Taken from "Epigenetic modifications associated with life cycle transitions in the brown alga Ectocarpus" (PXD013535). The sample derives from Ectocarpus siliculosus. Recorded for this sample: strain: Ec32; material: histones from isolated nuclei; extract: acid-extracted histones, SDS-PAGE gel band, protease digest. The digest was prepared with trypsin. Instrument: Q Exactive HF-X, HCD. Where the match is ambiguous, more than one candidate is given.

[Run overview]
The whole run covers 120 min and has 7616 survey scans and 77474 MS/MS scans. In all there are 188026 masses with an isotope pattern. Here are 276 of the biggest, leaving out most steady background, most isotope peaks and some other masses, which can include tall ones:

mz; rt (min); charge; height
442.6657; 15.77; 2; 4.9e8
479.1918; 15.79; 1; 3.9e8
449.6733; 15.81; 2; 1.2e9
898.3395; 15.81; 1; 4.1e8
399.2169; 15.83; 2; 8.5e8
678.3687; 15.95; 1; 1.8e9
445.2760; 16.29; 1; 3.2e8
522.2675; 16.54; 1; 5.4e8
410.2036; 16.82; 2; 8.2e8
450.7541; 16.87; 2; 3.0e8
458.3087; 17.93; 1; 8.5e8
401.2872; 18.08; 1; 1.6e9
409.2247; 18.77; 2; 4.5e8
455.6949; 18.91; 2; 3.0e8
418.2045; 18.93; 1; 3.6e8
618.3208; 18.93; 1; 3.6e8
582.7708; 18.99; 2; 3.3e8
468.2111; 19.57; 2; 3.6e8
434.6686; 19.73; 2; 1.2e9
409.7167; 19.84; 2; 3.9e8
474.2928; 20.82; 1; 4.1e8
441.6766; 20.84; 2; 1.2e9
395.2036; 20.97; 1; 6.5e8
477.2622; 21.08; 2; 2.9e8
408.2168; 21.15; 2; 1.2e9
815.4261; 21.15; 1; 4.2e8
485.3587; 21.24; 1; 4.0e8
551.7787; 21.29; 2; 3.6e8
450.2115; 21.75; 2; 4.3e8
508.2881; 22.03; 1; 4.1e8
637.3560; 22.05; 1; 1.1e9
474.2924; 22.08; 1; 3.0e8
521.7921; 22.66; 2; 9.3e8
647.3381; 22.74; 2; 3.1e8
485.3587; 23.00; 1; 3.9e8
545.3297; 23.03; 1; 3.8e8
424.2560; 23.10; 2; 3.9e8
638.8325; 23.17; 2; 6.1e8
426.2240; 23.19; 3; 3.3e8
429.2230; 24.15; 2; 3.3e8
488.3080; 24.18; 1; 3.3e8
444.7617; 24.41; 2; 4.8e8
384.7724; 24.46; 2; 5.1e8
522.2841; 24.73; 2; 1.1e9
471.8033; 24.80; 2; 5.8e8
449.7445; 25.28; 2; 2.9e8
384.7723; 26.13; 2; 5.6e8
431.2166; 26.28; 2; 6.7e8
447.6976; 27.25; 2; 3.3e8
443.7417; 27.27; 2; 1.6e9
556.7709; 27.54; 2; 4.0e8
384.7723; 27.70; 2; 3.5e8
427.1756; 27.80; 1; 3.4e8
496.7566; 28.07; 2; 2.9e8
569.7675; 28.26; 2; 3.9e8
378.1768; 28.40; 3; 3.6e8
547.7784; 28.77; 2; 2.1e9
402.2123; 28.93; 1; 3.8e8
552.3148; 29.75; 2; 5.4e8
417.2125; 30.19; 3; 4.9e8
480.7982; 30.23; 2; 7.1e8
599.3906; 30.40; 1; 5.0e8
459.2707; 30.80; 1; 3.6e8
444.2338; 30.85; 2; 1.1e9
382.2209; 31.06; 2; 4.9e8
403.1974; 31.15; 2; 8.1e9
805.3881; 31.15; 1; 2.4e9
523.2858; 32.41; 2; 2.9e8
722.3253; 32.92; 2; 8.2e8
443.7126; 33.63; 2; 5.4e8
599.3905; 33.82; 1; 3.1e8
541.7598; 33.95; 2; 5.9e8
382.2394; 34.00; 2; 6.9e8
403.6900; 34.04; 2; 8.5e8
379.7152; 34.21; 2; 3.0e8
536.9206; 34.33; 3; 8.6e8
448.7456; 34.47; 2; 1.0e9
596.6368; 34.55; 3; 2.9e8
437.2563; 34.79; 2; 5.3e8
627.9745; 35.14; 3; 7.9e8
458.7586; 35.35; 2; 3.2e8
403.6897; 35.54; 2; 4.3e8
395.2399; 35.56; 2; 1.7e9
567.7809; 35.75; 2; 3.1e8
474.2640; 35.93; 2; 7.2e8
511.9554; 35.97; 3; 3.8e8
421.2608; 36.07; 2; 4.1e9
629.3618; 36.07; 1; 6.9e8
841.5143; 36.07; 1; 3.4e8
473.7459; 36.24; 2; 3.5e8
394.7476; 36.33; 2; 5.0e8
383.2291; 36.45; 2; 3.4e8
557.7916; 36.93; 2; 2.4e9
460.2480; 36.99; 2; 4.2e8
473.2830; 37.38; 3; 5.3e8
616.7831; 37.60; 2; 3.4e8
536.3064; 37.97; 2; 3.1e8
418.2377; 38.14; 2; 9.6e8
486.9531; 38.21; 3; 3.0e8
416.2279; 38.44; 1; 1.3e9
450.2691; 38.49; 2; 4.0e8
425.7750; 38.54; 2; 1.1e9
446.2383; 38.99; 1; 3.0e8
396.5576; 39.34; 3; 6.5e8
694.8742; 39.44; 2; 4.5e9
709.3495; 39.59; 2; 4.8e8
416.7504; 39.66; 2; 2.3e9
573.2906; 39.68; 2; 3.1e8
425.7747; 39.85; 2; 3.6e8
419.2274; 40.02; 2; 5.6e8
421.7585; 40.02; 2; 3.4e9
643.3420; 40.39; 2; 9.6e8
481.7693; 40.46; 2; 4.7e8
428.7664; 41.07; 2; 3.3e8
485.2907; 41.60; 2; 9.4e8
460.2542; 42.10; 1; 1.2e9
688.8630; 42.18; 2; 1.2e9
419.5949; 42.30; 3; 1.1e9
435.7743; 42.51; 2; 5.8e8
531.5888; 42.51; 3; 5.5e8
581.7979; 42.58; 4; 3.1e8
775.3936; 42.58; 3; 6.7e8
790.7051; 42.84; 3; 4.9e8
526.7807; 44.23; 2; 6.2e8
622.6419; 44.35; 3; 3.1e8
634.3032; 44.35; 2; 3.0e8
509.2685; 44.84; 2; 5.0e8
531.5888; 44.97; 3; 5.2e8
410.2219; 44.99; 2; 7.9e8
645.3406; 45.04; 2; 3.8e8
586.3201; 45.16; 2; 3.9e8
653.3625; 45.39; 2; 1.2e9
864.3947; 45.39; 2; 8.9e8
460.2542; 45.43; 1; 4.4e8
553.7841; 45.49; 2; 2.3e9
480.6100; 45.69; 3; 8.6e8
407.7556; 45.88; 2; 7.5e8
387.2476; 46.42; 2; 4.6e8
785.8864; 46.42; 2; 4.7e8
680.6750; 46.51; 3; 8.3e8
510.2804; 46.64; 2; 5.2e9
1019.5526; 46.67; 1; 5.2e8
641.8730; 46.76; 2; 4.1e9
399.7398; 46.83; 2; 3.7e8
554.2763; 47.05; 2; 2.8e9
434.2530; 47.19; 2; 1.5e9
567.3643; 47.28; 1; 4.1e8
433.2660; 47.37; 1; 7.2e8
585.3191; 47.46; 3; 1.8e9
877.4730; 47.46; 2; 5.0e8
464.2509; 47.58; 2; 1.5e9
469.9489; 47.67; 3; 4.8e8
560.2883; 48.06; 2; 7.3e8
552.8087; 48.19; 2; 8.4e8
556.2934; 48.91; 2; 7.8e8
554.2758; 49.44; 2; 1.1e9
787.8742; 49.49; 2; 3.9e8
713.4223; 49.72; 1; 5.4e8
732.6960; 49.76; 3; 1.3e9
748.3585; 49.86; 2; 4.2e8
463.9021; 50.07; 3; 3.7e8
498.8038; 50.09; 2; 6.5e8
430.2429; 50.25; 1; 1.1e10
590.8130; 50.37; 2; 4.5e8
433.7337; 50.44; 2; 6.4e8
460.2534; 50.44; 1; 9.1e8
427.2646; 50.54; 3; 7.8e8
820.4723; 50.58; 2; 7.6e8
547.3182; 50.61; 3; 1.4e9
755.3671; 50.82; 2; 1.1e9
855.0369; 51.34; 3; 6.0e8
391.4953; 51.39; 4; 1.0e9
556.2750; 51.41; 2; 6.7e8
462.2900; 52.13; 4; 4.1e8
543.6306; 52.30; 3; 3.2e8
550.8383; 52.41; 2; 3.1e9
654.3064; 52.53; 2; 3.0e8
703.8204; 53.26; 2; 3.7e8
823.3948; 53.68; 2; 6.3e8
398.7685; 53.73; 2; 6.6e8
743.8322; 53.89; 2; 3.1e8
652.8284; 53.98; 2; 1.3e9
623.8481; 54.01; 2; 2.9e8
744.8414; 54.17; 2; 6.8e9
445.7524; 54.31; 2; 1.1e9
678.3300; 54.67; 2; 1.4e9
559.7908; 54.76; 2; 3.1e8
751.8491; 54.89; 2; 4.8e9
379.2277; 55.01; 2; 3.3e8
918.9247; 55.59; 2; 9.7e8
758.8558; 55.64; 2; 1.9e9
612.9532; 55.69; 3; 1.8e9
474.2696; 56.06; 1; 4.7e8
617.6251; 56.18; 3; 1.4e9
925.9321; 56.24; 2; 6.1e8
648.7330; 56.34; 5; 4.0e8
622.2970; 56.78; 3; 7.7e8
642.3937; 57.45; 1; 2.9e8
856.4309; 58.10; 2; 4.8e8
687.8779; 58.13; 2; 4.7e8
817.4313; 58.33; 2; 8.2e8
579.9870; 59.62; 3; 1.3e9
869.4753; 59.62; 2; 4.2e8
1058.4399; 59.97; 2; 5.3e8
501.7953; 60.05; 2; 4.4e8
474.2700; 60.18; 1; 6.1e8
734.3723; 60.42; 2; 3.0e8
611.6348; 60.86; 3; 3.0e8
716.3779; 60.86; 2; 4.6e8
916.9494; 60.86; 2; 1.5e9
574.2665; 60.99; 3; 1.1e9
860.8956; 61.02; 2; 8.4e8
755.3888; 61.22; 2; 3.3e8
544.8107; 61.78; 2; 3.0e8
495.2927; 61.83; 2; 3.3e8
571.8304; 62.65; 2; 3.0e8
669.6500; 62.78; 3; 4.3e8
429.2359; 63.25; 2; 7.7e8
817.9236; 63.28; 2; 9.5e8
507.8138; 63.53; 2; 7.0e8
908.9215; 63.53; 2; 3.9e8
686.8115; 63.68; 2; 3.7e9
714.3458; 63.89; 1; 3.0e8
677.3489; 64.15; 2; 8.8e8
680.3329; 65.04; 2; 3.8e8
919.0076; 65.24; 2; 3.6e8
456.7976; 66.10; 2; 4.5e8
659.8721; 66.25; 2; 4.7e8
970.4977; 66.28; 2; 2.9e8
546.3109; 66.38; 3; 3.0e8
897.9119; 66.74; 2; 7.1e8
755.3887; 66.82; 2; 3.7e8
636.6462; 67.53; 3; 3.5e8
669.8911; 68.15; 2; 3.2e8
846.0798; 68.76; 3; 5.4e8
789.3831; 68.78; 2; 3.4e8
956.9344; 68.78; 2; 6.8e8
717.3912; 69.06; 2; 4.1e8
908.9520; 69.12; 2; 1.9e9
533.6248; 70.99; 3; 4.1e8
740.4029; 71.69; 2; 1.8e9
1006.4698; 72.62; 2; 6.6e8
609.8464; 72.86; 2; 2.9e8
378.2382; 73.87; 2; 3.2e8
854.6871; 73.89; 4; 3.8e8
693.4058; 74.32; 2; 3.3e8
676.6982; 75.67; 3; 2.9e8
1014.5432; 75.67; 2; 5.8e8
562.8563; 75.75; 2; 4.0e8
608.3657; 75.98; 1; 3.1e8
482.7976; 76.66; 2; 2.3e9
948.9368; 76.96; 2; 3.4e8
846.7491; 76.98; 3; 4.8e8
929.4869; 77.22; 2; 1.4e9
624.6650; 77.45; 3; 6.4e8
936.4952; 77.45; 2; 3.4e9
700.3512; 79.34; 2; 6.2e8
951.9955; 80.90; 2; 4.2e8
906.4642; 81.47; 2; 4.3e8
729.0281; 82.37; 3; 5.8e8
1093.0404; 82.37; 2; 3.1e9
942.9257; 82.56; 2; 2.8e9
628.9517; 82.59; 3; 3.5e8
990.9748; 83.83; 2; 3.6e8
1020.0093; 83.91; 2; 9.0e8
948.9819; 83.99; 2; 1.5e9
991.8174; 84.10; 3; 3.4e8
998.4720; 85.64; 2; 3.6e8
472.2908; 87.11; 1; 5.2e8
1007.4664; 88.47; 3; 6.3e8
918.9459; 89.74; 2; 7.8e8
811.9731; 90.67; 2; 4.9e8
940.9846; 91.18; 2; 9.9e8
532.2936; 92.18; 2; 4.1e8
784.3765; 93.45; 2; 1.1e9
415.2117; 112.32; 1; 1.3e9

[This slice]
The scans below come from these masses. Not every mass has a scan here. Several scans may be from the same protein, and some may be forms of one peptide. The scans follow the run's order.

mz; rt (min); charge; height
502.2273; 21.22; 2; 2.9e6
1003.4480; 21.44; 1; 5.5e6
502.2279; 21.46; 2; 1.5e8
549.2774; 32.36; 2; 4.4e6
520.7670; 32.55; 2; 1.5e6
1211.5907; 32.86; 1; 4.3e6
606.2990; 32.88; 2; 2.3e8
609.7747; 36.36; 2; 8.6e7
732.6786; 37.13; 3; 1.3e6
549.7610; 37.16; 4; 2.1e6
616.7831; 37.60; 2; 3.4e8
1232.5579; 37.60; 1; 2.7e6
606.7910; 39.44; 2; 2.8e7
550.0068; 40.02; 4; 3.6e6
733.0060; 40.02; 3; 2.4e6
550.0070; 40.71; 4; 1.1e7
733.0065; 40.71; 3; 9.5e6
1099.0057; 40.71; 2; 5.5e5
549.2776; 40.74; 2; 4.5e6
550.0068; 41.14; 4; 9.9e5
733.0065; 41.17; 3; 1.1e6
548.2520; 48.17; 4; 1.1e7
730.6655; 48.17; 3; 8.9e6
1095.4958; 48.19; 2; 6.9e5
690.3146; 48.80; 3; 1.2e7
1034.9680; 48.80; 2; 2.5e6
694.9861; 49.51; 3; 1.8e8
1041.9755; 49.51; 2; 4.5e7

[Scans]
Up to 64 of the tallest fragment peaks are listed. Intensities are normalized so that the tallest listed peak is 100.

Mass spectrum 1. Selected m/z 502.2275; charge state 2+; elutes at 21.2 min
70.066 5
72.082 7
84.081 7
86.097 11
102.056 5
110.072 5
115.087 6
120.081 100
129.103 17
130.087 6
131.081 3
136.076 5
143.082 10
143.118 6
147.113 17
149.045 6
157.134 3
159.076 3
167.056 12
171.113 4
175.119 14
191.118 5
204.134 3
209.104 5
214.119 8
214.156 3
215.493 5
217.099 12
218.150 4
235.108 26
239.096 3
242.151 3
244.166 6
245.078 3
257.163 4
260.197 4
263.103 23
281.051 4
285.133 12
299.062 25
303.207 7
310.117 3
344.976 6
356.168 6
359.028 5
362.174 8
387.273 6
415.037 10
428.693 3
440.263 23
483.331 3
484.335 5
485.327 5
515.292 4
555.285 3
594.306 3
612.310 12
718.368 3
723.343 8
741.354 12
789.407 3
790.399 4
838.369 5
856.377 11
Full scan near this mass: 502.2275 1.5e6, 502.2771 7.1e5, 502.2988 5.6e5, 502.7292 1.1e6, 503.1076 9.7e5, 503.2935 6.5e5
Suggested sequence: FDEGDHGVK
Chance of being right: 99%
Annotation: 72.082 = imm(V); 84.081 = imm(K-NH3); 102.056 = imm(E); 110.072 = imm(H); 120.081 = imm(F); 129.103 = y1-H2O; 130.087 = y1-NH3; 147.113 = y1; 235.108 = a2; 245.078 = internal-DE; 263.103 = b2; 303.207 = y3; 310.117 = internal-GDH; 362.174 = y7-H2O++; 428.693 = y8++; 440.263 = y4; 555.285 = y5; 594.306 = y6-H2O; 612.310 = y6; 723.343 = y7-H2O; 741.354 = y7; 838.369 = y8-H2O; 856.377 = y8

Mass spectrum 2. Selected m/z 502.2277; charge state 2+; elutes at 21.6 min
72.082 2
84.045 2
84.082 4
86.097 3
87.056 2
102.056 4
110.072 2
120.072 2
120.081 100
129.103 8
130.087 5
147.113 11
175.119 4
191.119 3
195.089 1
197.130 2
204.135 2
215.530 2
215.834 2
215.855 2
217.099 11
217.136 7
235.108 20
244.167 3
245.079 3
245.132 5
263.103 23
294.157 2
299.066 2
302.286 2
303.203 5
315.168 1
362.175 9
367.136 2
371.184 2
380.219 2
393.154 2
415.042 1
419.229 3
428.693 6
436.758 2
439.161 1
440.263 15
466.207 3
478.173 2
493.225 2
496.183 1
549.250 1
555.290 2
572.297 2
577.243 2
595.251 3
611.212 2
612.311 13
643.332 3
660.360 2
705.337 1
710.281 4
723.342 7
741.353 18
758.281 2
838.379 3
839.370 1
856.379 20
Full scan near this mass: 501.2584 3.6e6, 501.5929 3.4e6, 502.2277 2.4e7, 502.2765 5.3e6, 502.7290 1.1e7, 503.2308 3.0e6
The same precursor as scan 1 and at about the same time. The peaks in common include that scan's y1, y3, y4, y5, y6, y7, y8 and y8++.
Suggested sequence: FDEGDHGVK
Chance of being right: 99%
Annotation: 72.082 = imm(V); 84.045 = imm(E-H2O); 84.082 = imm(K-NH3); 102.056 = imm(E); 110.072 = imm(H); 120.081 = imm(F); 129.103 = y1-H2O; 130.087 = y1-NH3; 147.113 = y1; 195.089 = internal-HG; 235.108 = a2; 245.079 = internal-DE; 263.103 = b2; 294.157 = internal-HGV; 303.203 = y3; 362.175 = y7-H2O++; 367.136 = internal-GDHG; 371.184 = y7++; 428.693 = y8++; 439.161 = internal-EGDH; 440.263 = y4; 493.225 = p-H2O++; 555.290 = y5; 612.311 = y6; 723.342 = y7-H2O; 741.353 = y7; 758.281 = b7; 856.379 = y8

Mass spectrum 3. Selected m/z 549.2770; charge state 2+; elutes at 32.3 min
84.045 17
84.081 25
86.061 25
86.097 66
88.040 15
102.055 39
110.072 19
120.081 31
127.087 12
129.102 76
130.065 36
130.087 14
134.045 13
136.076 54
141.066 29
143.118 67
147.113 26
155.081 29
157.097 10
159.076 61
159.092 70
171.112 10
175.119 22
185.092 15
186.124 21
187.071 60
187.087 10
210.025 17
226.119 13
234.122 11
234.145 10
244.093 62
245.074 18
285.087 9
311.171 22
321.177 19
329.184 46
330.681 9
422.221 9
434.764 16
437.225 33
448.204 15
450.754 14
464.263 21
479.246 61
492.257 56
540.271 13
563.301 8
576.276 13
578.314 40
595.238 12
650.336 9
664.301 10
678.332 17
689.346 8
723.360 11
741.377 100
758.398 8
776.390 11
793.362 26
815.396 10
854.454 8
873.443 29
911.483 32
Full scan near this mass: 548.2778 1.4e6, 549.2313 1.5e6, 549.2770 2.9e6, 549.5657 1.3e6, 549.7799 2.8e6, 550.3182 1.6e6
Suggested sequence: GEGIYVGTSSK
Chance of being right: 99%
Annotation: 84.045 = imm(E-H2O); 84.081 = imm(K-NH3); 86.097 = imm(L/I); 102.055 = imm(E); 129.102 = y1-H2O; 130.087 = y1-NH3; 136.076 = imm(Y); 147.113 = y1; 159.076 = a2; 187.071 = b2; 234.145 = y2; 244.093 = b3; 321.177 = y3; 422.221 = y4; 479.246 = y5; 540.271 = p-H2O++; 578.314 = y6; 723.360 = y7-H2O; 741.377 = y7; 854.454 = y8; 911.483 = y9

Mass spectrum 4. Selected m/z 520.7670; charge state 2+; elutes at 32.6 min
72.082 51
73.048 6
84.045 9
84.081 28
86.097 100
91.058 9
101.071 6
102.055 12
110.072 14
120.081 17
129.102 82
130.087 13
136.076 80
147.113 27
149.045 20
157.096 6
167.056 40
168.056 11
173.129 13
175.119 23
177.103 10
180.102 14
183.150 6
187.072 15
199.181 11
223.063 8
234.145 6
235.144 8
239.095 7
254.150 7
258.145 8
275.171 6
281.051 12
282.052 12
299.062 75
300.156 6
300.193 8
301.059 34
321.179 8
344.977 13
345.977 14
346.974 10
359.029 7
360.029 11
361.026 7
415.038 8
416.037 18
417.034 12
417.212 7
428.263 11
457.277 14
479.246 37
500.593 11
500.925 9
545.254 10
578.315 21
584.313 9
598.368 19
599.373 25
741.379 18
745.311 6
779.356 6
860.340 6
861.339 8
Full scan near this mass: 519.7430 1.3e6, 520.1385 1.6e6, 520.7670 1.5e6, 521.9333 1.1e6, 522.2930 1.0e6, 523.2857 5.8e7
Relative to scan 3, this peptide measures about 57.02 Da lighter. The peaks in common include that scan's y1, y2, y3, y5, y6 and y7. Moved by the same mass: scan 3's b3 to 187.072 (b2 here).
Suggested sequence: EGIYVGTSSK
Chance of being right: 99%
Annotation: 72.082 = imm(V); 84.045 = imm(E-H2O); 84.081 = imm(K-NH3); 86.097 = imm(L/I); 102.055 = a1; 129.102 = y1-H2O; 130.087 = y1-NH3; 136.076 = imm(Y); 147.113 = y1; 187.072 = b2; 234.145 = y2; 258.145 = internal-VGT; 300.156 = b3; 321.179 = y3; 479.246 = y5; 578.315 = y6; 741.379 = y7

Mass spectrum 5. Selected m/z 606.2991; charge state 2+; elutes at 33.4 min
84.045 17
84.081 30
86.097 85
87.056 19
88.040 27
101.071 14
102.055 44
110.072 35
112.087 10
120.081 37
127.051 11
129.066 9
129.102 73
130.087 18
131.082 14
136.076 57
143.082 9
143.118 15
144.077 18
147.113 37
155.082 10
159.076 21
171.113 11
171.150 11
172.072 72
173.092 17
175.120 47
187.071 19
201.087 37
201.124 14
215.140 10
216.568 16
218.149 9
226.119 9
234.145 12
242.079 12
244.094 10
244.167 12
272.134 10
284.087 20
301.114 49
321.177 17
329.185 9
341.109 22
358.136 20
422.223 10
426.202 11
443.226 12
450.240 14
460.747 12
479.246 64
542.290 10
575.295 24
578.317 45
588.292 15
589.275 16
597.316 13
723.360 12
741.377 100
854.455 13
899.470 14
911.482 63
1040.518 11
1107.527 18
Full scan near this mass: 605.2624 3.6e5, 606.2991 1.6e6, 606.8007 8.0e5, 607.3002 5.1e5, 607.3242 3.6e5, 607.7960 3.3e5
Compared with scan 3, the neutral mass is about 114.04 Da heavier. Recurring here: that scan's y2, y3, y4, y5, y6, y7, y8 and y9. Shifted by that mass: scan 3's b2 to 301.114 (b3 here), b3 to 358.136 (b4 here).
Suggested sequence: NGEGIYVGTSSK
Chance of being right: 99%
Annotation: 84.045 = imm(E-H2O); 84.081 = imm(K-NH3); 86.097 = imm(L/I); 87.056 = a1; 102.055 = imm(E); 129.102 = y1-H2O; 130.087 = y1-NH3; 131.082 = internal-GT-CO; 136.076 = imm(Y); 143.118 = internal-GI-CO; 144.077 = a2; 147.113 = y1; 159.076 = internal-GT; 171.113 = internal-GI; 172.072 = b2; 187.071 = internal-GE; 234.145 = y2; 244.094 = internal-GEG; 284.087 = b3-NH3; 301.114 = b3; 321.177 = y3; 341.109 = b4-NH3; 358.136 = b4; 422.223 = y4; 479.246 = y5; 578.317 = y6; 741.377 = y7; 854.455 = y8; 911.482 = y9; 1040.518 = y10

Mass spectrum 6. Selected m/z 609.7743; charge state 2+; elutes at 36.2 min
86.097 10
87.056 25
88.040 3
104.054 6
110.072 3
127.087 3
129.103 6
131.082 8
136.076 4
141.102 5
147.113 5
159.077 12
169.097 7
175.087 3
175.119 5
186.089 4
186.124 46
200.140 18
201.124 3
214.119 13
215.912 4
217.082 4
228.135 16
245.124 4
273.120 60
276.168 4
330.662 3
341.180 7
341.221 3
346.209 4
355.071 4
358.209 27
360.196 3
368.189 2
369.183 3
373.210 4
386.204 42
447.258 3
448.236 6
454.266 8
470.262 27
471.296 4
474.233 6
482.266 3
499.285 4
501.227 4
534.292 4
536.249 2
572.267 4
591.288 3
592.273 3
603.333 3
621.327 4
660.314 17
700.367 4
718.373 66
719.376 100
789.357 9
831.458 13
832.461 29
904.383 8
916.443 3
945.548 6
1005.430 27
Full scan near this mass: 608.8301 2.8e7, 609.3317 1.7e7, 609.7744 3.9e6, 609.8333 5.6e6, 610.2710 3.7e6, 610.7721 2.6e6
Suggested sequence: NVTDEPDIC(cam)R
Chance of being right: 99%
Annotation: 86.097 = imm(L/I); 87.056 = a1; 88.040 = imm(D); 175.119 = y1; 186.124 = a2; 214.119 = b2; 330.662 = y5++; 448.236 = y3; 660.314 = y5; 789.357 = y6; 904.383 = y7; 1005.430 = y8

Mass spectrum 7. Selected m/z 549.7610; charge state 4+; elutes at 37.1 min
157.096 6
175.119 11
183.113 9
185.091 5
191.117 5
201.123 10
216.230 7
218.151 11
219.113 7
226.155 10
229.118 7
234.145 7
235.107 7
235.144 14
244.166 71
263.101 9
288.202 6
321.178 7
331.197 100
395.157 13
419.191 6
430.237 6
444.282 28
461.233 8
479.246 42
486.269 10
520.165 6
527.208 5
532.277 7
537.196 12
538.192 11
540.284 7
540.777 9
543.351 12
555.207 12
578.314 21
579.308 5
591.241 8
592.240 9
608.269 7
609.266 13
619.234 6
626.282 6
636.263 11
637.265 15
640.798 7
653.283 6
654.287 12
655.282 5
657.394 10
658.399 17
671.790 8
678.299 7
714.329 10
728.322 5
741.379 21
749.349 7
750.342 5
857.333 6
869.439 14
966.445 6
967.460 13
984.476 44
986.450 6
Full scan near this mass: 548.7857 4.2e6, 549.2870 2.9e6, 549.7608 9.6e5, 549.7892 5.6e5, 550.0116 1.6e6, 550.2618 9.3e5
Relative to scan 5, this peptide measures about 984.43 Da heavier. Shared peaks include scan 5's y2, y3, y5, y6 and y7.
Suggested sequence: FDEGDHGVKNGEGIYVGTSSK
Chance of being right: 90%
Annotation: 234.145 = y2; 235.107 = a2; 263.101 = b2; 321.178 = y3; 461.233 = y5-H2O; 479.246 = y5; 578.314 = y6; 671.790 = b13++; 728.322 = b14++; 741.379 = y7; 857.333 = b8; 967.460 = y19++

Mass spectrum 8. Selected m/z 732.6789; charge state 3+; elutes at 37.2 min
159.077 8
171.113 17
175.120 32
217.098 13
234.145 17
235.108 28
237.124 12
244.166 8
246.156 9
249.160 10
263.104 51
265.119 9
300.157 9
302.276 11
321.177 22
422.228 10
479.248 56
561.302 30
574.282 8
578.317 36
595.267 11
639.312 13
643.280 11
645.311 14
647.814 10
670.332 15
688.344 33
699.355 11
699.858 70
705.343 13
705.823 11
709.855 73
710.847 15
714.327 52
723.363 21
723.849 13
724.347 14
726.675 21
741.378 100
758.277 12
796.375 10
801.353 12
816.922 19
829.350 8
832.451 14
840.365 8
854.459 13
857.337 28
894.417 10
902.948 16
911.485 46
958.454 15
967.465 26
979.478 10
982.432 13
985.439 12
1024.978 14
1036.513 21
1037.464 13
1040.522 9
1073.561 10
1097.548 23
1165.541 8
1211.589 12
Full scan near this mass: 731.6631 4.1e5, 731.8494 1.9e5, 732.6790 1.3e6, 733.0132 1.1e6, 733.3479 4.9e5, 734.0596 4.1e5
Same neutral mass as scan 7, at another charge and at about the same time. Shared peaks include that scan's b2, b8, y2, y3, y5, y6, y7 and y19++.
Suggested sequence: FDEGDHGVKNGEGIYVGTSSK
Chance of being right: 99%
Annotation: 159.077 = internal-GT; 171.113 = internal-GI; 234.145 = y2; 235.108 = a2; 263.104 = b2; 300.157 = internal-EGI; 321.177 = y3; 422.228 = y4; 479.248 = y5; 578.317 = y6; 643.280 = b12++; 645.311 = y19+++; 723.363 = y7-H2O; 724.347 = y7-NH3; 726.675 = p-H2O+++; 741.378 = y7; 758.277 = b7; 801.353 = b15-NH3++; 816.922 = y16++; 829.350 = a8; 854.459 = y8; 857.337 = b8; 902.948 = y18++; 911.485 = y9; 958.454 = y19-H2O++; 967.465 = y19++; 985.439 = b9; 1024.978 = y20++; 1040.522 = y10; 1097.548 = y11; 1211.589 = y12

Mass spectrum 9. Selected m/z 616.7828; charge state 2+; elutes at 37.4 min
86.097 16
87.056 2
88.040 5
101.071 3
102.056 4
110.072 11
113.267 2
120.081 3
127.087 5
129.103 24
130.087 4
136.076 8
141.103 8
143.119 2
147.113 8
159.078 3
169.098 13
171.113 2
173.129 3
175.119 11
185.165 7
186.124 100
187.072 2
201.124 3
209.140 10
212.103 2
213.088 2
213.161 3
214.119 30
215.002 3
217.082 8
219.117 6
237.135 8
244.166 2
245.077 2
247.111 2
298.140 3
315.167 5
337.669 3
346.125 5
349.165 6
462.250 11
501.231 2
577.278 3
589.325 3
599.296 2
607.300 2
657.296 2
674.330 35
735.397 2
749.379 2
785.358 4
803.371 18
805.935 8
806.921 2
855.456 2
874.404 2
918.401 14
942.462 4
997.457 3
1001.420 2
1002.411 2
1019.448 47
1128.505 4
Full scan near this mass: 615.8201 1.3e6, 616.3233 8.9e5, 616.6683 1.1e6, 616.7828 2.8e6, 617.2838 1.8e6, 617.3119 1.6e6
Compared with scan 6, this peptide measures about 14.02 Da heavier. Recurring here: that scan's b2 and y1. Shifted by that mass, divided by the ion's charge: that scan's y3 to 462.250, y5 to 674.330, y5++ to 337.669, y6 to 803.371, y7 to 918.401.
Suggested sequence: NVTDEPDIC(pam)R
Chance of being right: 90%
Annotation: 86.097 = imm(L/I); 87.056 = a1; 88.040 = imm(D); 102.056 = imm(E); 173.129 = internal-VT-CO; 175.119 = y1; 186.124 = a2; 201.124 = internal-VT; 213.088 = internal-PD; 214.119 = b2; 217.082 = internal-TD; 245.077 = internal-DE; 298.140 = b3-NH3; 315.167 = b3; 337.669 = y5++; 346.125 = internal-TDE; 349.165 = y2; 462.250 = y3; 577.278 = y4; 674.330 = y5; 785.358 = y6-H2O; 803.371 = y6; 918.401 = y7; 1019.448 = y8

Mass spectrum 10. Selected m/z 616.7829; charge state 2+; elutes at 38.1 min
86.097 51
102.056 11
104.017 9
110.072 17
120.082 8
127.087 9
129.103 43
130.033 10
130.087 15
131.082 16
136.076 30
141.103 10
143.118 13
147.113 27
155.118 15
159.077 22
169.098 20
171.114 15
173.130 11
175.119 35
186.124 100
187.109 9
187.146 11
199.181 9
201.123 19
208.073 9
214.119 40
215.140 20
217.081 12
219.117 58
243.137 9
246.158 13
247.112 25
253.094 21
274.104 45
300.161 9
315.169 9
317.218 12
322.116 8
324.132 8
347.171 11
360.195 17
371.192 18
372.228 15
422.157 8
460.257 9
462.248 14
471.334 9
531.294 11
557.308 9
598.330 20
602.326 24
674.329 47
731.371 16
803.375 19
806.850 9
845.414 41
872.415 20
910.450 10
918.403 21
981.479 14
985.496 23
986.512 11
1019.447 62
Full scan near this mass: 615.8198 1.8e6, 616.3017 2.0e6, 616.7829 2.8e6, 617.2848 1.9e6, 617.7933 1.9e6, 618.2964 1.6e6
Same precursor as scan 9. Shared peaks include that scan's b2, b3, y1, y3, y5, y6, y7 and y8.
Suggested sequence: NVTDEPDIC(pam)R
Chance of being right: 70%
Annotation: 86.097 = imm(L/I); 102.056 = imm(E); 175.119 = y1; 186.124 = a2; 214.119 = b2; 315.169 = b3; 462.248 = y3; 674.329 = y5; 803.375 = y6; 918.403 = y7; 1019.447 = y8

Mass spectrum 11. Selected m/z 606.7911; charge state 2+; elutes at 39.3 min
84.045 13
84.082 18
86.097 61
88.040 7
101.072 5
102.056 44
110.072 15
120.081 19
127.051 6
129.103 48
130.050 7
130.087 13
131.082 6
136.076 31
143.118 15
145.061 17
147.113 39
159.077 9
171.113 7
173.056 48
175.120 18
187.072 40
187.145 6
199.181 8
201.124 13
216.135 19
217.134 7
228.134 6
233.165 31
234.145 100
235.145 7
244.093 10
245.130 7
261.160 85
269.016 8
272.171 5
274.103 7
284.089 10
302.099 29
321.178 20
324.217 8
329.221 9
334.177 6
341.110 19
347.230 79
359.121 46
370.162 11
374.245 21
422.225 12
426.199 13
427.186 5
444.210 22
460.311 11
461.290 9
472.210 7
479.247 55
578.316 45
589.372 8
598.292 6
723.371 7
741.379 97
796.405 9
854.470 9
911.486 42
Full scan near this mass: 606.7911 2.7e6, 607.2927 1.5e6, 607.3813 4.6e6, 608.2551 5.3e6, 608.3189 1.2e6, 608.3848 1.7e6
Compared with scan 5, this peptide measures about 0.98 Da heavier. The peaks in common include that scan's y2, y3, y4, y5, y6, y7, y8 and y9. Shifted by that mass: that scan's b2 to 173.056, b3 to 302.099, b4 to 359.121.
Suggested sequence: N(deam)GEGIYVGTSSK
Chance of being right: 98%
Annotation: 84.045 = imm(E-H2O); 84.082 = imm(K-NH3); 86.097 = imm(L/I); 88.040 = a1; 102.056 = imm(E); 129.103 = y1-H2O; 130.087 = y1-NH3; 131.082 = internal-GT-CO; 136.076 = imm(Y); 143.118 = internal-GI-CO; 145.061 = a2; 147.113 = y1; 159.077 = internal-GT; 171.113 = internal-GI; 173.056 = b2; 187.072 = internal-GE; 216.135 = y2-H2O; 234.145 = y2; 244.093 = internal-GEG; 274.103 = a3; 284.089 = b3-H2O; 302.099 = b3; 321.178 = y3; 334.177 = internal-GIY; 341.110 = b4-H2O; 359.121 = b4; 422.225 = y4; 444.210 = a5; 472.210 = b5; 479.247 = y5; 578.316 = y6; 723.371 = y7-H2O; 741.379 = y7; 854.470 = y8; 911.486 = y9

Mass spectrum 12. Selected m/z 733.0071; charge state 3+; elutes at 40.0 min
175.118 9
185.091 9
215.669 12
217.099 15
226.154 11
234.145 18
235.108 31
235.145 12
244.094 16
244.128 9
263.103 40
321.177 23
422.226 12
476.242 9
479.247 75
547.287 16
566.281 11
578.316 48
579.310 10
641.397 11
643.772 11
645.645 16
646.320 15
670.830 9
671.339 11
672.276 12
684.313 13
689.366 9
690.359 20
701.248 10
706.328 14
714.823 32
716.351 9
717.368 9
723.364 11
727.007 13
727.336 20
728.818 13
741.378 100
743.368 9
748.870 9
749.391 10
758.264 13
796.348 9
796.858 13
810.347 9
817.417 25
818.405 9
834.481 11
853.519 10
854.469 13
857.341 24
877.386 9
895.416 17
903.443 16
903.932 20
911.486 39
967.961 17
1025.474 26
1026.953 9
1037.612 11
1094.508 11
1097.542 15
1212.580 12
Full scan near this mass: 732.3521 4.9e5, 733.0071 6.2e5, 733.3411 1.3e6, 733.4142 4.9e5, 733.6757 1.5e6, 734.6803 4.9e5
Against scan 7, the neutral mass is about 0.98 Da heavier. The peaks in common include that scan's b2, b8, y2, y3, y5, y6 and y7. Moved by the same mass, divided by the ion's charge: scan 7's b13++ to 672.276, b14++ to 728.818, y19++ to 967.961.
Suggested sequence: FDEGDHGVKN(deam)GEGIYVGTSSK
Chance of being right: 99%
Annotation: 234.145 = y2; 235.108 = a2; 244.094 = internal-GEG; 244.128 = internal-KN(deam); 263.103 = b2; 321.177 = y3; 422.226 = y4; 479.247 = y5; 578.316 = y6; 643.772 = b12++; 645.645 = y19+++; 670.830 = y13++; 672.276 = b13++; 701.248 = b6; 723.364 = y7-H2O; 727.007 = p-H2O+++; 727.336 = p-NH3+++; 728.818 = b14++; 741.378 = y7; 748.870 = y15++; 758.264 = b7; 810.347 = b15++; 817.417 = y16++; 854.469 = y8; 857.341 = b8; 903.443 = y18++; 911.486 = y9; 967.961 = y19++; 1025.474 = y20++; 1097.542 = y11; 1212.580 = y12

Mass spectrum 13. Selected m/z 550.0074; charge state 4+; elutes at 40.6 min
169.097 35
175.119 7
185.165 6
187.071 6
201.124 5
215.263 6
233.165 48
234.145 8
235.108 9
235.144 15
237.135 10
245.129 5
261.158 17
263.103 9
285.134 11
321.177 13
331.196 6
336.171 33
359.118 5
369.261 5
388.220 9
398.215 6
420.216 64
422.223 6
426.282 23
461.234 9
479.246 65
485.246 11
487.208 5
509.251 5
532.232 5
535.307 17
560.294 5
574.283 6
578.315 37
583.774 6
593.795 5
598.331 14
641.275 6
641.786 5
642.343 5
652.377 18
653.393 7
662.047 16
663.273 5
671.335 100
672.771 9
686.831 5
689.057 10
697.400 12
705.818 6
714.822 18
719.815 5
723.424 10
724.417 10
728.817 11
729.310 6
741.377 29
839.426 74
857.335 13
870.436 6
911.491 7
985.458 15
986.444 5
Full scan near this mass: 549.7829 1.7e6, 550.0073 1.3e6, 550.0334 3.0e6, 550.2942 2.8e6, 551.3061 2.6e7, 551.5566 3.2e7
Same neutral mass as scan 12, at another charge. Shared peaks include that scan's b14++, y2, y3, y4, y5, y6, y7 and y9.
Suggested sequence: FDEGDHGVKN(deam)GEGIYVGTSSK
Chance of being right: 80%
Annotation: 234.145 = y2; 235.108 = a2; 263.103 = b2; 321.177 = y3; 359.118 = internal-N(deam)GEG; 422.223 = y4; 461.234 = y5-H2O; 479.246 = y5; 578.315 = y6; 663.273 = b13-H2O++; 719.815 = b14-H2O++; 728.817 = b14++; 741.377 = y7; 857.335 = b8; 911.491 = y9

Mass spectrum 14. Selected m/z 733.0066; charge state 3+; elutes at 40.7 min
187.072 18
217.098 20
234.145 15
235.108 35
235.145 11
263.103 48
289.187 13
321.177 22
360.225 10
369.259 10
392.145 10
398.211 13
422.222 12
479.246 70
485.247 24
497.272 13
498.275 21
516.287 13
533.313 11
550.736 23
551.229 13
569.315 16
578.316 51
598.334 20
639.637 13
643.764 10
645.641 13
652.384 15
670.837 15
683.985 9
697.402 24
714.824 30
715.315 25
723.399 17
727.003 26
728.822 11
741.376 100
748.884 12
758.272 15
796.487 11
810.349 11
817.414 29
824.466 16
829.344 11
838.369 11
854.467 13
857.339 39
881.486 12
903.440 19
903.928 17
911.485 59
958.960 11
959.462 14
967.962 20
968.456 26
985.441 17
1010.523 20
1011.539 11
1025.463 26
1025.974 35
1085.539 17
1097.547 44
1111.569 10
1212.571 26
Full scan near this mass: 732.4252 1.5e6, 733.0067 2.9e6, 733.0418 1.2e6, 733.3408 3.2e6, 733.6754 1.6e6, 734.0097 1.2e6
The same precursor as scan 12. Recurring here: scan 12's y12, y13++, y15++, y16++, y18++, y19++, y19+++ and y20++.
Suggested sequence: FDEGDHGVKN(deam)GEGIYVGTSSK
Chance of being right: 99%
Annotation: 187.072 = internal-EG; 234.145 = y2; 235.108 = a2; 263.103 = b2; 321.177 = y3; 392.145 = b3; 422.222 = y4; 479.246 = y5; 550.736 = b10++; 578.316 = y6; 643.764 = b12++; 645.641 = y19+++; 670.837 = y13++; 683.985 = y20+++; 727.003 = p-H2O+++; 728.822 = b14++; 741.376 = y7; 748.884 = y15++; 758.272 = b7; 810.349 = b15++; 817.414 = y16++; 829.344 = a8; 854.467 = y8; 857.339 = b8; 903.440 = y18++; 911.485 = y9; 958.960 = y19-H2O++; 959.462 = y19-H2O++ iso1; 967.962 = y19++; 968.456 = y19++ iso1; 985.441 = b9; 1025.463 = y20++; 1025.974 = y20++ iso1; 1097.547 = y11; 1212.571 = y12

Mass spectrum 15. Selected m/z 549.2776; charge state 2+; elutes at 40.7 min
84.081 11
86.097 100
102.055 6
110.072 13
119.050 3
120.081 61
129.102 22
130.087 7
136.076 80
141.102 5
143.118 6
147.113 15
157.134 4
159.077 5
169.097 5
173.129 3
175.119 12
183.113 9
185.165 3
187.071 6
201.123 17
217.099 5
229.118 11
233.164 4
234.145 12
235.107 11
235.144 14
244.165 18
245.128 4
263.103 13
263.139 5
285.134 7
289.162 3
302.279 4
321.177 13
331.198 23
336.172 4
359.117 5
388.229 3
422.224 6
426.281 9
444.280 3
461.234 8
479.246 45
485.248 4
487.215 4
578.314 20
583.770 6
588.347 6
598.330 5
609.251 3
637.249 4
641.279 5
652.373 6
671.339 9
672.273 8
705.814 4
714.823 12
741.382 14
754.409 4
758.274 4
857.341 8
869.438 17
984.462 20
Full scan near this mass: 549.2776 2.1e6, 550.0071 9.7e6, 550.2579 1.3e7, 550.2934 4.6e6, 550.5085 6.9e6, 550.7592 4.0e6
The same precursor as scan 3, but 8 min later. Shared peaks include scan 3's b2, y1, y2, y3, y4, y5, y6 and y7.
Suggested sequence: GEGIYVGTSSK
Chance of being right: 99%
Annotation: 84.081 = imm(K-NH3); 86.097 = imm(L/I); 102.055 = imm(E); 129.102 = y1-H2O; 130.087 = y1-NH3; 136.076 = imm(Y); 147.113 = y1; 159.077 = a2; 187.071 = b2; 234.145 = y2; 235.144 = internal-YV-CO; 263.139 = internal-YV; 321.177 = y3; 422.224 = y4; 461.234 = y5-H2O; 479.246 = y5; 578.314 = y6; 741.382 = y7

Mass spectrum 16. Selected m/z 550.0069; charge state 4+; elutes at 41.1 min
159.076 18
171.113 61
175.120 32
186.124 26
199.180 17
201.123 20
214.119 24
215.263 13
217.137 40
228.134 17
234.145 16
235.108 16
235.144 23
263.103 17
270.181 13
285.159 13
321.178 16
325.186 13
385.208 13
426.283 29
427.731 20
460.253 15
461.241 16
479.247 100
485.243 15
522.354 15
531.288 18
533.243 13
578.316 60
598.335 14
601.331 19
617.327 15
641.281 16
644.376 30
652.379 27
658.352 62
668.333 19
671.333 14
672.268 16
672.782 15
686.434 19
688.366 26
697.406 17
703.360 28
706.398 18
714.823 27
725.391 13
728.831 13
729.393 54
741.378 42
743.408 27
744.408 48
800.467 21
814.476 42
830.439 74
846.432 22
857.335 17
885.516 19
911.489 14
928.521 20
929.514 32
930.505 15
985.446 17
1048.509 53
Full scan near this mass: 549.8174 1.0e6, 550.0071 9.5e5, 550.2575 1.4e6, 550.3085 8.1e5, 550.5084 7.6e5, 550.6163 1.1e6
Same neutral mass as scan 14, at another charge and at about the same time. Recurring here: that scan's b9, b14++, y2, y3, y5, y6, y7 and y9.
Suggested sequence: FDEGDHGVKN(deam)GEGIYVGTSSK
Chance of being right: 90%
Annotation: 234.145 = y2; 235.108 = a2; 263.103 = b2; 321.178 = y3; 427.731 = y8++; 461.241 = y5-H2O; 479.247 = y5; 578.316 = y6; 672.268 = b13++; 728.831 = b14++; 741.378 = y7; 857.335 = b8; 911.489 = y9; 985.446 = b9

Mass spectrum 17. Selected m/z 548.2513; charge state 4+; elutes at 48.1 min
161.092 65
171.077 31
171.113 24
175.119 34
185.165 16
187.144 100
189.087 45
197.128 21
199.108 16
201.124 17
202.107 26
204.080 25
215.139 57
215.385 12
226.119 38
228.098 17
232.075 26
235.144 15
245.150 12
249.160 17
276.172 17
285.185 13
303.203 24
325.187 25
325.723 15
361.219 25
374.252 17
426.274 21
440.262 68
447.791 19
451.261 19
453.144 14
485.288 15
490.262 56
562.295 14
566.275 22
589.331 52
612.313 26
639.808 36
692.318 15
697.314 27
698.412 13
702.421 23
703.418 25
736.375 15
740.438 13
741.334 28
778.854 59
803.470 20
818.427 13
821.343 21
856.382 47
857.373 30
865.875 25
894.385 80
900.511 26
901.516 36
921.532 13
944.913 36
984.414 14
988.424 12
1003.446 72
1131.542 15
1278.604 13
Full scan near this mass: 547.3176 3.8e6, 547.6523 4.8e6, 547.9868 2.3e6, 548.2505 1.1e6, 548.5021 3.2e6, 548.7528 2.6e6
Against scan 2, this peptide measures about 1186.54 Da heavier. Recurring here: scan 2's y3, y4, y6 and y8.
Suggested sequence: ITSTGC(pam)YDFKFDEGDHGVK
Chance of being right: 90%
Annotation: 161.092 = internal-TS-CO; 171.077 = internal-TS-H2O; 187.144 = a2; 189.087 = internal-TS; 197.128 = b2-H2O; 204.080 = internal-GC(pam)-CO; 215.139 = b2; 232.075 = internal-GC(pam); 276.172 = internal-FK; 303.203 = y3; 440.262 = y4; 453.144 = internal-C(pam)YD; 566.275 = y10++; 612.313 = y6; 639.808 = y11++; 697.314 = y12++; 778.854 = y13++; 856.382 = y8; 857.373 = y14-NH3++; 865.875 = y14++; 894.385 = y15++; 944.913 = y16++; 988.424 = y17++; 1003.446 = y9; 1131.542 = y10; 1278.604 = y11

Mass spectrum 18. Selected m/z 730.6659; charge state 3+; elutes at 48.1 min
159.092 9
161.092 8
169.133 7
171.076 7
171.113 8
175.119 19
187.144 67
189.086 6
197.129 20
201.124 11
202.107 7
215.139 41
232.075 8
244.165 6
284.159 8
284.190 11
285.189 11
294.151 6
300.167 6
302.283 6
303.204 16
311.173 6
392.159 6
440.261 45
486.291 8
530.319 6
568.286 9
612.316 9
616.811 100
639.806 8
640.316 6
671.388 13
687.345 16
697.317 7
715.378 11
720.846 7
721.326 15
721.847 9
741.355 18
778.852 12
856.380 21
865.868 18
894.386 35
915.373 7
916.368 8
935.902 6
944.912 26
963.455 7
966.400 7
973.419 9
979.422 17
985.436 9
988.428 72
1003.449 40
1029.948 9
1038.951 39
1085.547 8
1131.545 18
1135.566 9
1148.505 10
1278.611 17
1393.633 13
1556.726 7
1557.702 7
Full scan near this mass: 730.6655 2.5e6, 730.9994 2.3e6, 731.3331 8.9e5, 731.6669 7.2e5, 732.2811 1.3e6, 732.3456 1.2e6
The same neutral mass as scan 17, at another charge and at about the same time. The peaks in common include scan 17's y11, y11++, y12++, y13++, y14++, y15++, y16++ and y17++.
Suggested sequence: ITSTGC(pam)YDFKFDEGDHGVK
Chance of being right: 90%
Annotation: 161.092 = internal-TS-CO; 171.076 = internal-TS-H2O; 187.144 = a2; 189.086 = internal-TS; 197.129 = b2-H2O; 215.139 = b2; 232.075 = internal-GC(pam); 284.159 = b3-H2O; 303.204 = y3; 440.261 = y4; 612.316 = y6; 639.806 = y11++; 697.317 = y12++; 741.355 = y7; 778.852 = y13++; 856.380 = y8; 865.868 = y14++; 894.386 = y15++; 935.902 = y16-H2O++; 944.912 = y16++; 979.422 = y17-H2O++; 985.436 = y9-H2O; 988.428 = y17++; 1003.449 = y9; 1029.948 = y18-H2O++; 1038.951 = y18++; 1131.545 = y10; 1278.611 = y11; 1393.633 = y12; 1556.726 = y13

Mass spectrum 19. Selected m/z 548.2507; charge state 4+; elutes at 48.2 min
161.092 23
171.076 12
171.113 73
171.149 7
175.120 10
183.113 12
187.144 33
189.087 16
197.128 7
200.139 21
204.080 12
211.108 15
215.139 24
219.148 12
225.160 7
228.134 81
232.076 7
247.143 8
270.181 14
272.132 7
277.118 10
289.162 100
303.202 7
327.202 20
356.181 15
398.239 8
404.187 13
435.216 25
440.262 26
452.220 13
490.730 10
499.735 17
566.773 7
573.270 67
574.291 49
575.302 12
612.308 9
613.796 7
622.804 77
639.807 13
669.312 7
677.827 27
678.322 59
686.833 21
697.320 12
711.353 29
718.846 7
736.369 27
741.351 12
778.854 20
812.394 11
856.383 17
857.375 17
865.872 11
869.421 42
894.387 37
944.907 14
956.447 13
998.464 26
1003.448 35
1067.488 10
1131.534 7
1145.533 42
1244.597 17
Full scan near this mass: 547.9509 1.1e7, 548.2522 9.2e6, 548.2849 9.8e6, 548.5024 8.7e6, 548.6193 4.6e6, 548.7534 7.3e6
The same neutral mass as scan 18, in a different charge state and at about the same time. Recurring here: scan 18's y9, y10, y11++, y12++, y13++, y14++, y15++ and y16++.
Suggested sequence: ITSTGC(pam)YDFKFDEGDHGVK
Chance of being right: 90%
Annotation: 187.144 = a2; 197.128 = b2-H2O; 215.139 = b2; 303.202 = y3; 440.262 = y4; 612.308 = y6; 639.807 = y11++; 697.320 = y12++; 741.351 = y7; 778.854 = y13++; 856.383 = y8; 857.375 = y14-NH3++; 865.872 = y14++; 894.387 = y15++; 944.907 = y16++; 1003.448 = y9; 1131.534 = y10

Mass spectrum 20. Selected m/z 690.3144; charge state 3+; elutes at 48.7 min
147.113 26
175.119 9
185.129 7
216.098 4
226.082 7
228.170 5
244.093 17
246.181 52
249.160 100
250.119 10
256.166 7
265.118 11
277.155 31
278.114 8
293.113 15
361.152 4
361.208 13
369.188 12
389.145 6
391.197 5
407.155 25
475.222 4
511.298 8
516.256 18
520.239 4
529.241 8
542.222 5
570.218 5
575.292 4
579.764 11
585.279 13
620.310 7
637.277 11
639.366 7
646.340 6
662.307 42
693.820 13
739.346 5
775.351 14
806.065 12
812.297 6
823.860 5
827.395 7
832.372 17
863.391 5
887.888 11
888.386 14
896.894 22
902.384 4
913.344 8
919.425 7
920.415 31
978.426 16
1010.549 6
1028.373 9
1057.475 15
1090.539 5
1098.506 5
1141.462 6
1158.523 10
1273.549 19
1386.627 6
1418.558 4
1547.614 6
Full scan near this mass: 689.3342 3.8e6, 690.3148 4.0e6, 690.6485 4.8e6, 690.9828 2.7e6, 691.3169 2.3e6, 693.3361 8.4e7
Suggested sequence: IYENYIDTHGNEC(cam)VDVK
Chance of being right: 99%
Annotation: 147.113 = y1; 216.098 = internal-EN-CO; 226.082 = internal-EN-H2O; 228.170 = y2-H2O; 244.093 = internal-EN; 246.181 = y2; 249.160 = a2; 250.119 = internal-NY-CO; 265.118 = internal-YE-CO; 277.155 = b2; 278.114 = internal-NY; 293.113 = internal-YE; 361.208 = y3; 389.145 = internal-YEN-H2O; 391.197 = internal-NYI; 407.155 = internal-YEN; 520.239 = b4; 529.241 = y9++; 570.218 = internal-YENY; 579.764 = y10++; 620.310 = y5; 637.277 = y11++; 693.820 = y12++; 775.351 = y13++; 823.860 = y14-NH3++; 832.372 = y14++; 863.391 = y7; 887.888 = y15-H2O++; 888.386 = y15-NH3++; 896.894 = y15++; 920.415 = y8; 978.426 = y16++; 1057.475 = y9; 1158.523 = y10; 1273.549 = y11; 1386.627 = y12

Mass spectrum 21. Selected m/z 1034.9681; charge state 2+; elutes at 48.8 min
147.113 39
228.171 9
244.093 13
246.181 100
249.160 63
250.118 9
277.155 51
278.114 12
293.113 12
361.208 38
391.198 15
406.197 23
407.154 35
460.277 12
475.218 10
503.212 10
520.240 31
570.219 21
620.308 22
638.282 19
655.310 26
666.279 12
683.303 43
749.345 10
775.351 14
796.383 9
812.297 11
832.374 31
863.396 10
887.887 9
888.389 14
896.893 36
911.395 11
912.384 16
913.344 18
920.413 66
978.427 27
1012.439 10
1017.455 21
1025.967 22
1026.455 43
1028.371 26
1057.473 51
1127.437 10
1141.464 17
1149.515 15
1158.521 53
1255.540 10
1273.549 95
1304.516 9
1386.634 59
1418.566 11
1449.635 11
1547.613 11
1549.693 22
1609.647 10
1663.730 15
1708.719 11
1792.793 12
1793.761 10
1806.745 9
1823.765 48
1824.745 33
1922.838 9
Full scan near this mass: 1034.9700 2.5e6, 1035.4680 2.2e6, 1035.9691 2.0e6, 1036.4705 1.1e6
Same neutral mass as scan 20, at another charge and at about the same time. The peaks in common include scan 20's y9, y10, y11, y12, y13++, y14++, y15++ and y16++.
Suggested sequence: IYENYIDTHGNEC(cam)VDVK
Chance of being right: 99%
Annotation: 147.113 = y1; 228.171 = y2-H2O; 244.093 = internal-EN; 246.181 = y2; 249.160 = a2; 250.118 = internal-NY-CO; 277.155 = b2; 278.114 = internal-NY; 293.113 = internal-YE; 361.208 = y3; 391.198 = internal-NYI; 406.197 = b3; 407.154 = internal-YEN; 460.277 = y4; 503.212 = b4-NH3; 520.240 = b4; 570.219 = internal-YENY; 620.308 = y5; 655.310 = a5; 666.279 = b5-NH3; 683.303 = b5; 749.345 = y6; 775.351 = y13++; 796.383 = b6; 832.374 = y14++; 863.396 = y7; 887.887 = y15-H2O++; 888.389 = y15-NH3++; 896.893 = y15++; 912.384 = b15++; 920.413 = y8; 978.427 = y16++; 1025.967 = p-H2O++; 1026.455 = p-NH3++; 1057.473 = y9; 1149.515 = b9; 1158.521 = y10; 1255.540 = y11-H2O; 1273.549 = y11; 1386.634 = y12; 1449.635 = b12; 1549.693 = y13; 1609.647 = b13; 1663.730 = y14; 1708.719 = b14; 1792.793 = y15; 1806.745 = b15-NH3; 1823.765 = b15; 1922.838 = b16

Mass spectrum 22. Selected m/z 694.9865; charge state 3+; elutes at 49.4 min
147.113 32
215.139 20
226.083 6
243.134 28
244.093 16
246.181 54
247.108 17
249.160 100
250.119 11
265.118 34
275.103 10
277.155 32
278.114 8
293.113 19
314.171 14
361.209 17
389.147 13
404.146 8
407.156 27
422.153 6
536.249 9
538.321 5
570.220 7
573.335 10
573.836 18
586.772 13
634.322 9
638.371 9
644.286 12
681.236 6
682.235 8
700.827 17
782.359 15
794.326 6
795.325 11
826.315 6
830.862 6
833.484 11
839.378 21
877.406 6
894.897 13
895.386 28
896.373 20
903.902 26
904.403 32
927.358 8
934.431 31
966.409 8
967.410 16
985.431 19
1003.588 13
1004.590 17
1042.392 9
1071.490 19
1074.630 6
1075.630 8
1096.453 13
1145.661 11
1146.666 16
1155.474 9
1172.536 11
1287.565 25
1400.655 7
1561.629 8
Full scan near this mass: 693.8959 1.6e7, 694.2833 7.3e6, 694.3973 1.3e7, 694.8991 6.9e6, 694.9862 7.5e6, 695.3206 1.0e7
Compared with scan 21, this peptide measures about 14.02 Da heavier. The peaks in common include that scan's b2, y1, y2 and y3. Moved by the same mass: scan 21's y5 to 634.322, y7 to 877.406, y8 to 934.431, y9 to 1071.490, y10 to 1172.536.
Suggested sequence: IYENYIDTHGNEC(pam)VDVK
Chance of being right: 75%
Annotation: 147.113 = y1; 226.083 = internal-EN-H2O; 244.093 = internal-EN; 246.181 = y2; 249.160 = a2; 250.119 = internal-NY-CO; 265.118 = internal-YE-CO; 275.103 = internal-YE-H2O; 277.155 = b2; 278.114 = internal-NY; 293.113 = internal-YE; 314.171 = internal-VDV; 361.209 = y3; 389.147 = internal-C(pam)VD; 407.156 = internal-YEN; 536.249 = y9++; 570.220 = internal-YENY; 586.772 = y10++; 634.322 = y5; 644.286 = y11++; 700.827 = y12++; 782.359 = y13++; 830.862 = y14-NH3++; 839.378 = y14++; 877.406 = y7; 894.897 = y15-H2O++; 895.386 = y15-NH3++; 903.902 = y15++; 904.403 = y15++ iso1; 934.431 = y8; 985.431 = y16++; 1071.490 = y9; 1172.536 = y10; 1287.565 = y11; 1400.655 = y12

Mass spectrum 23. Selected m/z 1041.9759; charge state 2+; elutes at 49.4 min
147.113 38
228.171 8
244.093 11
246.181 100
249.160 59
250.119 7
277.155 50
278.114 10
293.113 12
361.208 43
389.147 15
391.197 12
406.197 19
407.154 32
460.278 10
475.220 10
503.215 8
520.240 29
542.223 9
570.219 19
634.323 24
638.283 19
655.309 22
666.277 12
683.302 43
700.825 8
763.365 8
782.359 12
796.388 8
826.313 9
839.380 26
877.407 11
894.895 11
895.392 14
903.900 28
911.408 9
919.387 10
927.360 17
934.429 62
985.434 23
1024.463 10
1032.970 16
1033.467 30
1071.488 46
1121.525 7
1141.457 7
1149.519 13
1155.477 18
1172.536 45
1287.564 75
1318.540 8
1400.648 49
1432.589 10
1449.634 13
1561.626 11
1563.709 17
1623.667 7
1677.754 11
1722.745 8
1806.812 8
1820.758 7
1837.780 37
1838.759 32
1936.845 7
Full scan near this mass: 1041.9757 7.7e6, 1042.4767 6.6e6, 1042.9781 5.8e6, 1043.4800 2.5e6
Relative to scan 21, this peptide measures about 14.02 Da heavier. Shared peaks include scan 21's b5, b6, b9, b12, y1, y2, y3 and y4. Moved by the same mass, divided by the ion's charge: scan 21's b13 to 1623.667, b14 to 1722.745, b15 to 1837.780, b15++ to 919.387, b16 to 1936.845.
Suggested sequence: IYENYIDTHGNEC(pam)VDVK
Chance of being right: 90%
Annotation: 147.113 = y1; 228.171 = y2-H2O; 244.093 = internal-EN; 246.181 = y2; 249.160 = a2; 250.119 = internal-NY-CO; 277.155 = b2; 278.114 = internal-NY; 293.113 = internal-YE; 361.208 = y3; 389.147 = internal-C(pam)VD; 391.197 = internal-NYI; 406.197 = b3; 407.154 = internal-YEN; 460.278 = y4; 503.215 = b4-NH3; 520.240 = b4; 570.219 = internal-YENY; 634.323 = y5; 655.309 = a5; 666.277 = b5-NH3; 683.302 = b5; 700.825 = y12++; 763.365 = y6; 782.359 = y13++; 796.388 = b6; 839.380 = y14++; 877.407 = y7; 894.895 = y15-H2O++; 895.392 = y15-NH3++; 903.900 = y15++; 911.408 = b7; 919.387 = b15++; 934.429 = y8; 985.434 = y16++; 1032.970 = p-H2O++; 1033.467 = p-NH3++; 1071.488 = y9; 1121.525 = a9; 1149.519 = b9; 1172.536 = y10; 1287.564 = y11; 1400.648 = y12; 1432.589 = b12-NH3; 1449.634 = b12; 1563.709 = y13; 1623.667 = b13; 1677.754 = y14; 1722.745 = b14; 1820.758 = b15-NH3; 1837.780 = b15; 1936.845 = b16

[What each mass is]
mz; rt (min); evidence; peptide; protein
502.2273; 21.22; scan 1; FDEGDHGVK; NosD copper-binding protein (D7G073)
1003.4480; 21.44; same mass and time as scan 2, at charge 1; FDEGDHGVK; NosD copper-binding protein (D7G073)
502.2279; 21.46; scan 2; FDEGDHGVK; NosD copper-binding protein (D7G073)
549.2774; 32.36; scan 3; GEGIYVGTSSK; NosD copper-binding protein (D7G073)
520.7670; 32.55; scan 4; EGIYVGTSSK; NosD copper-binding protein (D7G073)
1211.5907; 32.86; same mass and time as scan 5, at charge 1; NGEGIYVGTSSK; NosD copper-binding protein (D7G073)
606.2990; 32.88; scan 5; NGEGIYVGTSSK; NosD copper-binding protein (D7G073)
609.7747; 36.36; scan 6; NVTDEPDIC(cam)R; NosD copper-binding protein (D7G073)
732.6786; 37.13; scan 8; FDEGDHGVKNGEGIYVGTSSK; NosD copper-binding protein (D7G073)
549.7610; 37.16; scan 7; FDEGDHGVKNGEGIYVGTSSK; NosD copper-binding protein (D7G073)
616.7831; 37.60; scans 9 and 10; NVTDEPDIC(pam)R; NosD copper-binding protein (D7G073)
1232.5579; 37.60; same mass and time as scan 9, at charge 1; NVTDEPDIC(pam)R; NosD copper-binding protein (D7G073)
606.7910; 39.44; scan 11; N(deam)GEGIYVGTSSK; NosD copper-binding protein (D7G073)
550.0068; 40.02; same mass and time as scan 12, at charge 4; FDEGDHGVKN(deam)GEGIYVGTSSK; NosD copper-binding protein (D7G073)
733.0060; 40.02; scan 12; FDEGDHGVKN(deam)GEGIYVGTSSK; NosD copper-binding protein (D7G073)
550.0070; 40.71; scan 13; FDEGDHGVKN(deam)GEGIYVGTSSK (uncertain); NosD copper-binding protein (D7G073), if the peptide is right
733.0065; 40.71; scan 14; FDEGDHGVKN(deam)GEGIYVGTSSK; NosD copper-binding protein (D7G073)
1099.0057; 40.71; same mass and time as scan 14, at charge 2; FDEGDHGVKN(deam)GEGIYVGTSSK; NosD copper-binding protein (D7G073)
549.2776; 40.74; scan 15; GEGIYVGTSSK; NosD copper-binding protein (D7G073)
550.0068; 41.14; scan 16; FDEGDHGVKN(deam)GEGIYVGTSSK; NosD copper-binding protein (D7G073)
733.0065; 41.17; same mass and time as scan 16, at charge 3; FDEGDHGVKN(deam)GEGIYVGTSSK; NosD copper-binding protein (D7G073)
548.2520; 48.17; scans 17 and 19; ITSTGC(pam)YDFKFDEGDHGVK; NosD copper-binding protein (D7G073)
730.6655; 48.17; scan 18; ITSTGC(pam)YDFKFDEGDHGVK; NosD copper-binding protein (D7G073)
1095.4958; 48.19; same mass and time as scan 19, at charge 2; ITSTGC(pam)YDFKFDEGDHGVK; NosD copper-binding protein (D7G073)
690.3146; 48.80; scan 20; IYENYIDTHGNEC(cam)VDVK; NosD copper-binding protein (D7G073)
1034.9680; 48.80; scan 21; IYENYIDTHGNEC(cam)VDVK; NosD copper-binding protein (D7G073)
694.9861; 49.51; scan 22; IYENYIDTHGNEC(pam)VDVK (uncertain); NosD copper-binding protein (D7G073), if the peptide is right
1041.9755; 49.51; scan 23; IYENYIDTHGNEC(pam)VDVK; NosD copper-binding protein (D7G073)

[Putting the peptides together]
- Scans 1, 2, 3, 4, 5, 6, 7, 8, 9, 11, 12, 14, 15, 16, 17, 18, 19, 20, 21 and 23: 8 peptides of NosD copper-binding protein (Esi_0395_0016, D7G073). These scans cover residues 210-240, 245-254 and 258-274 of its 460 residues. Scans 10, 13 and 22 may belong here too.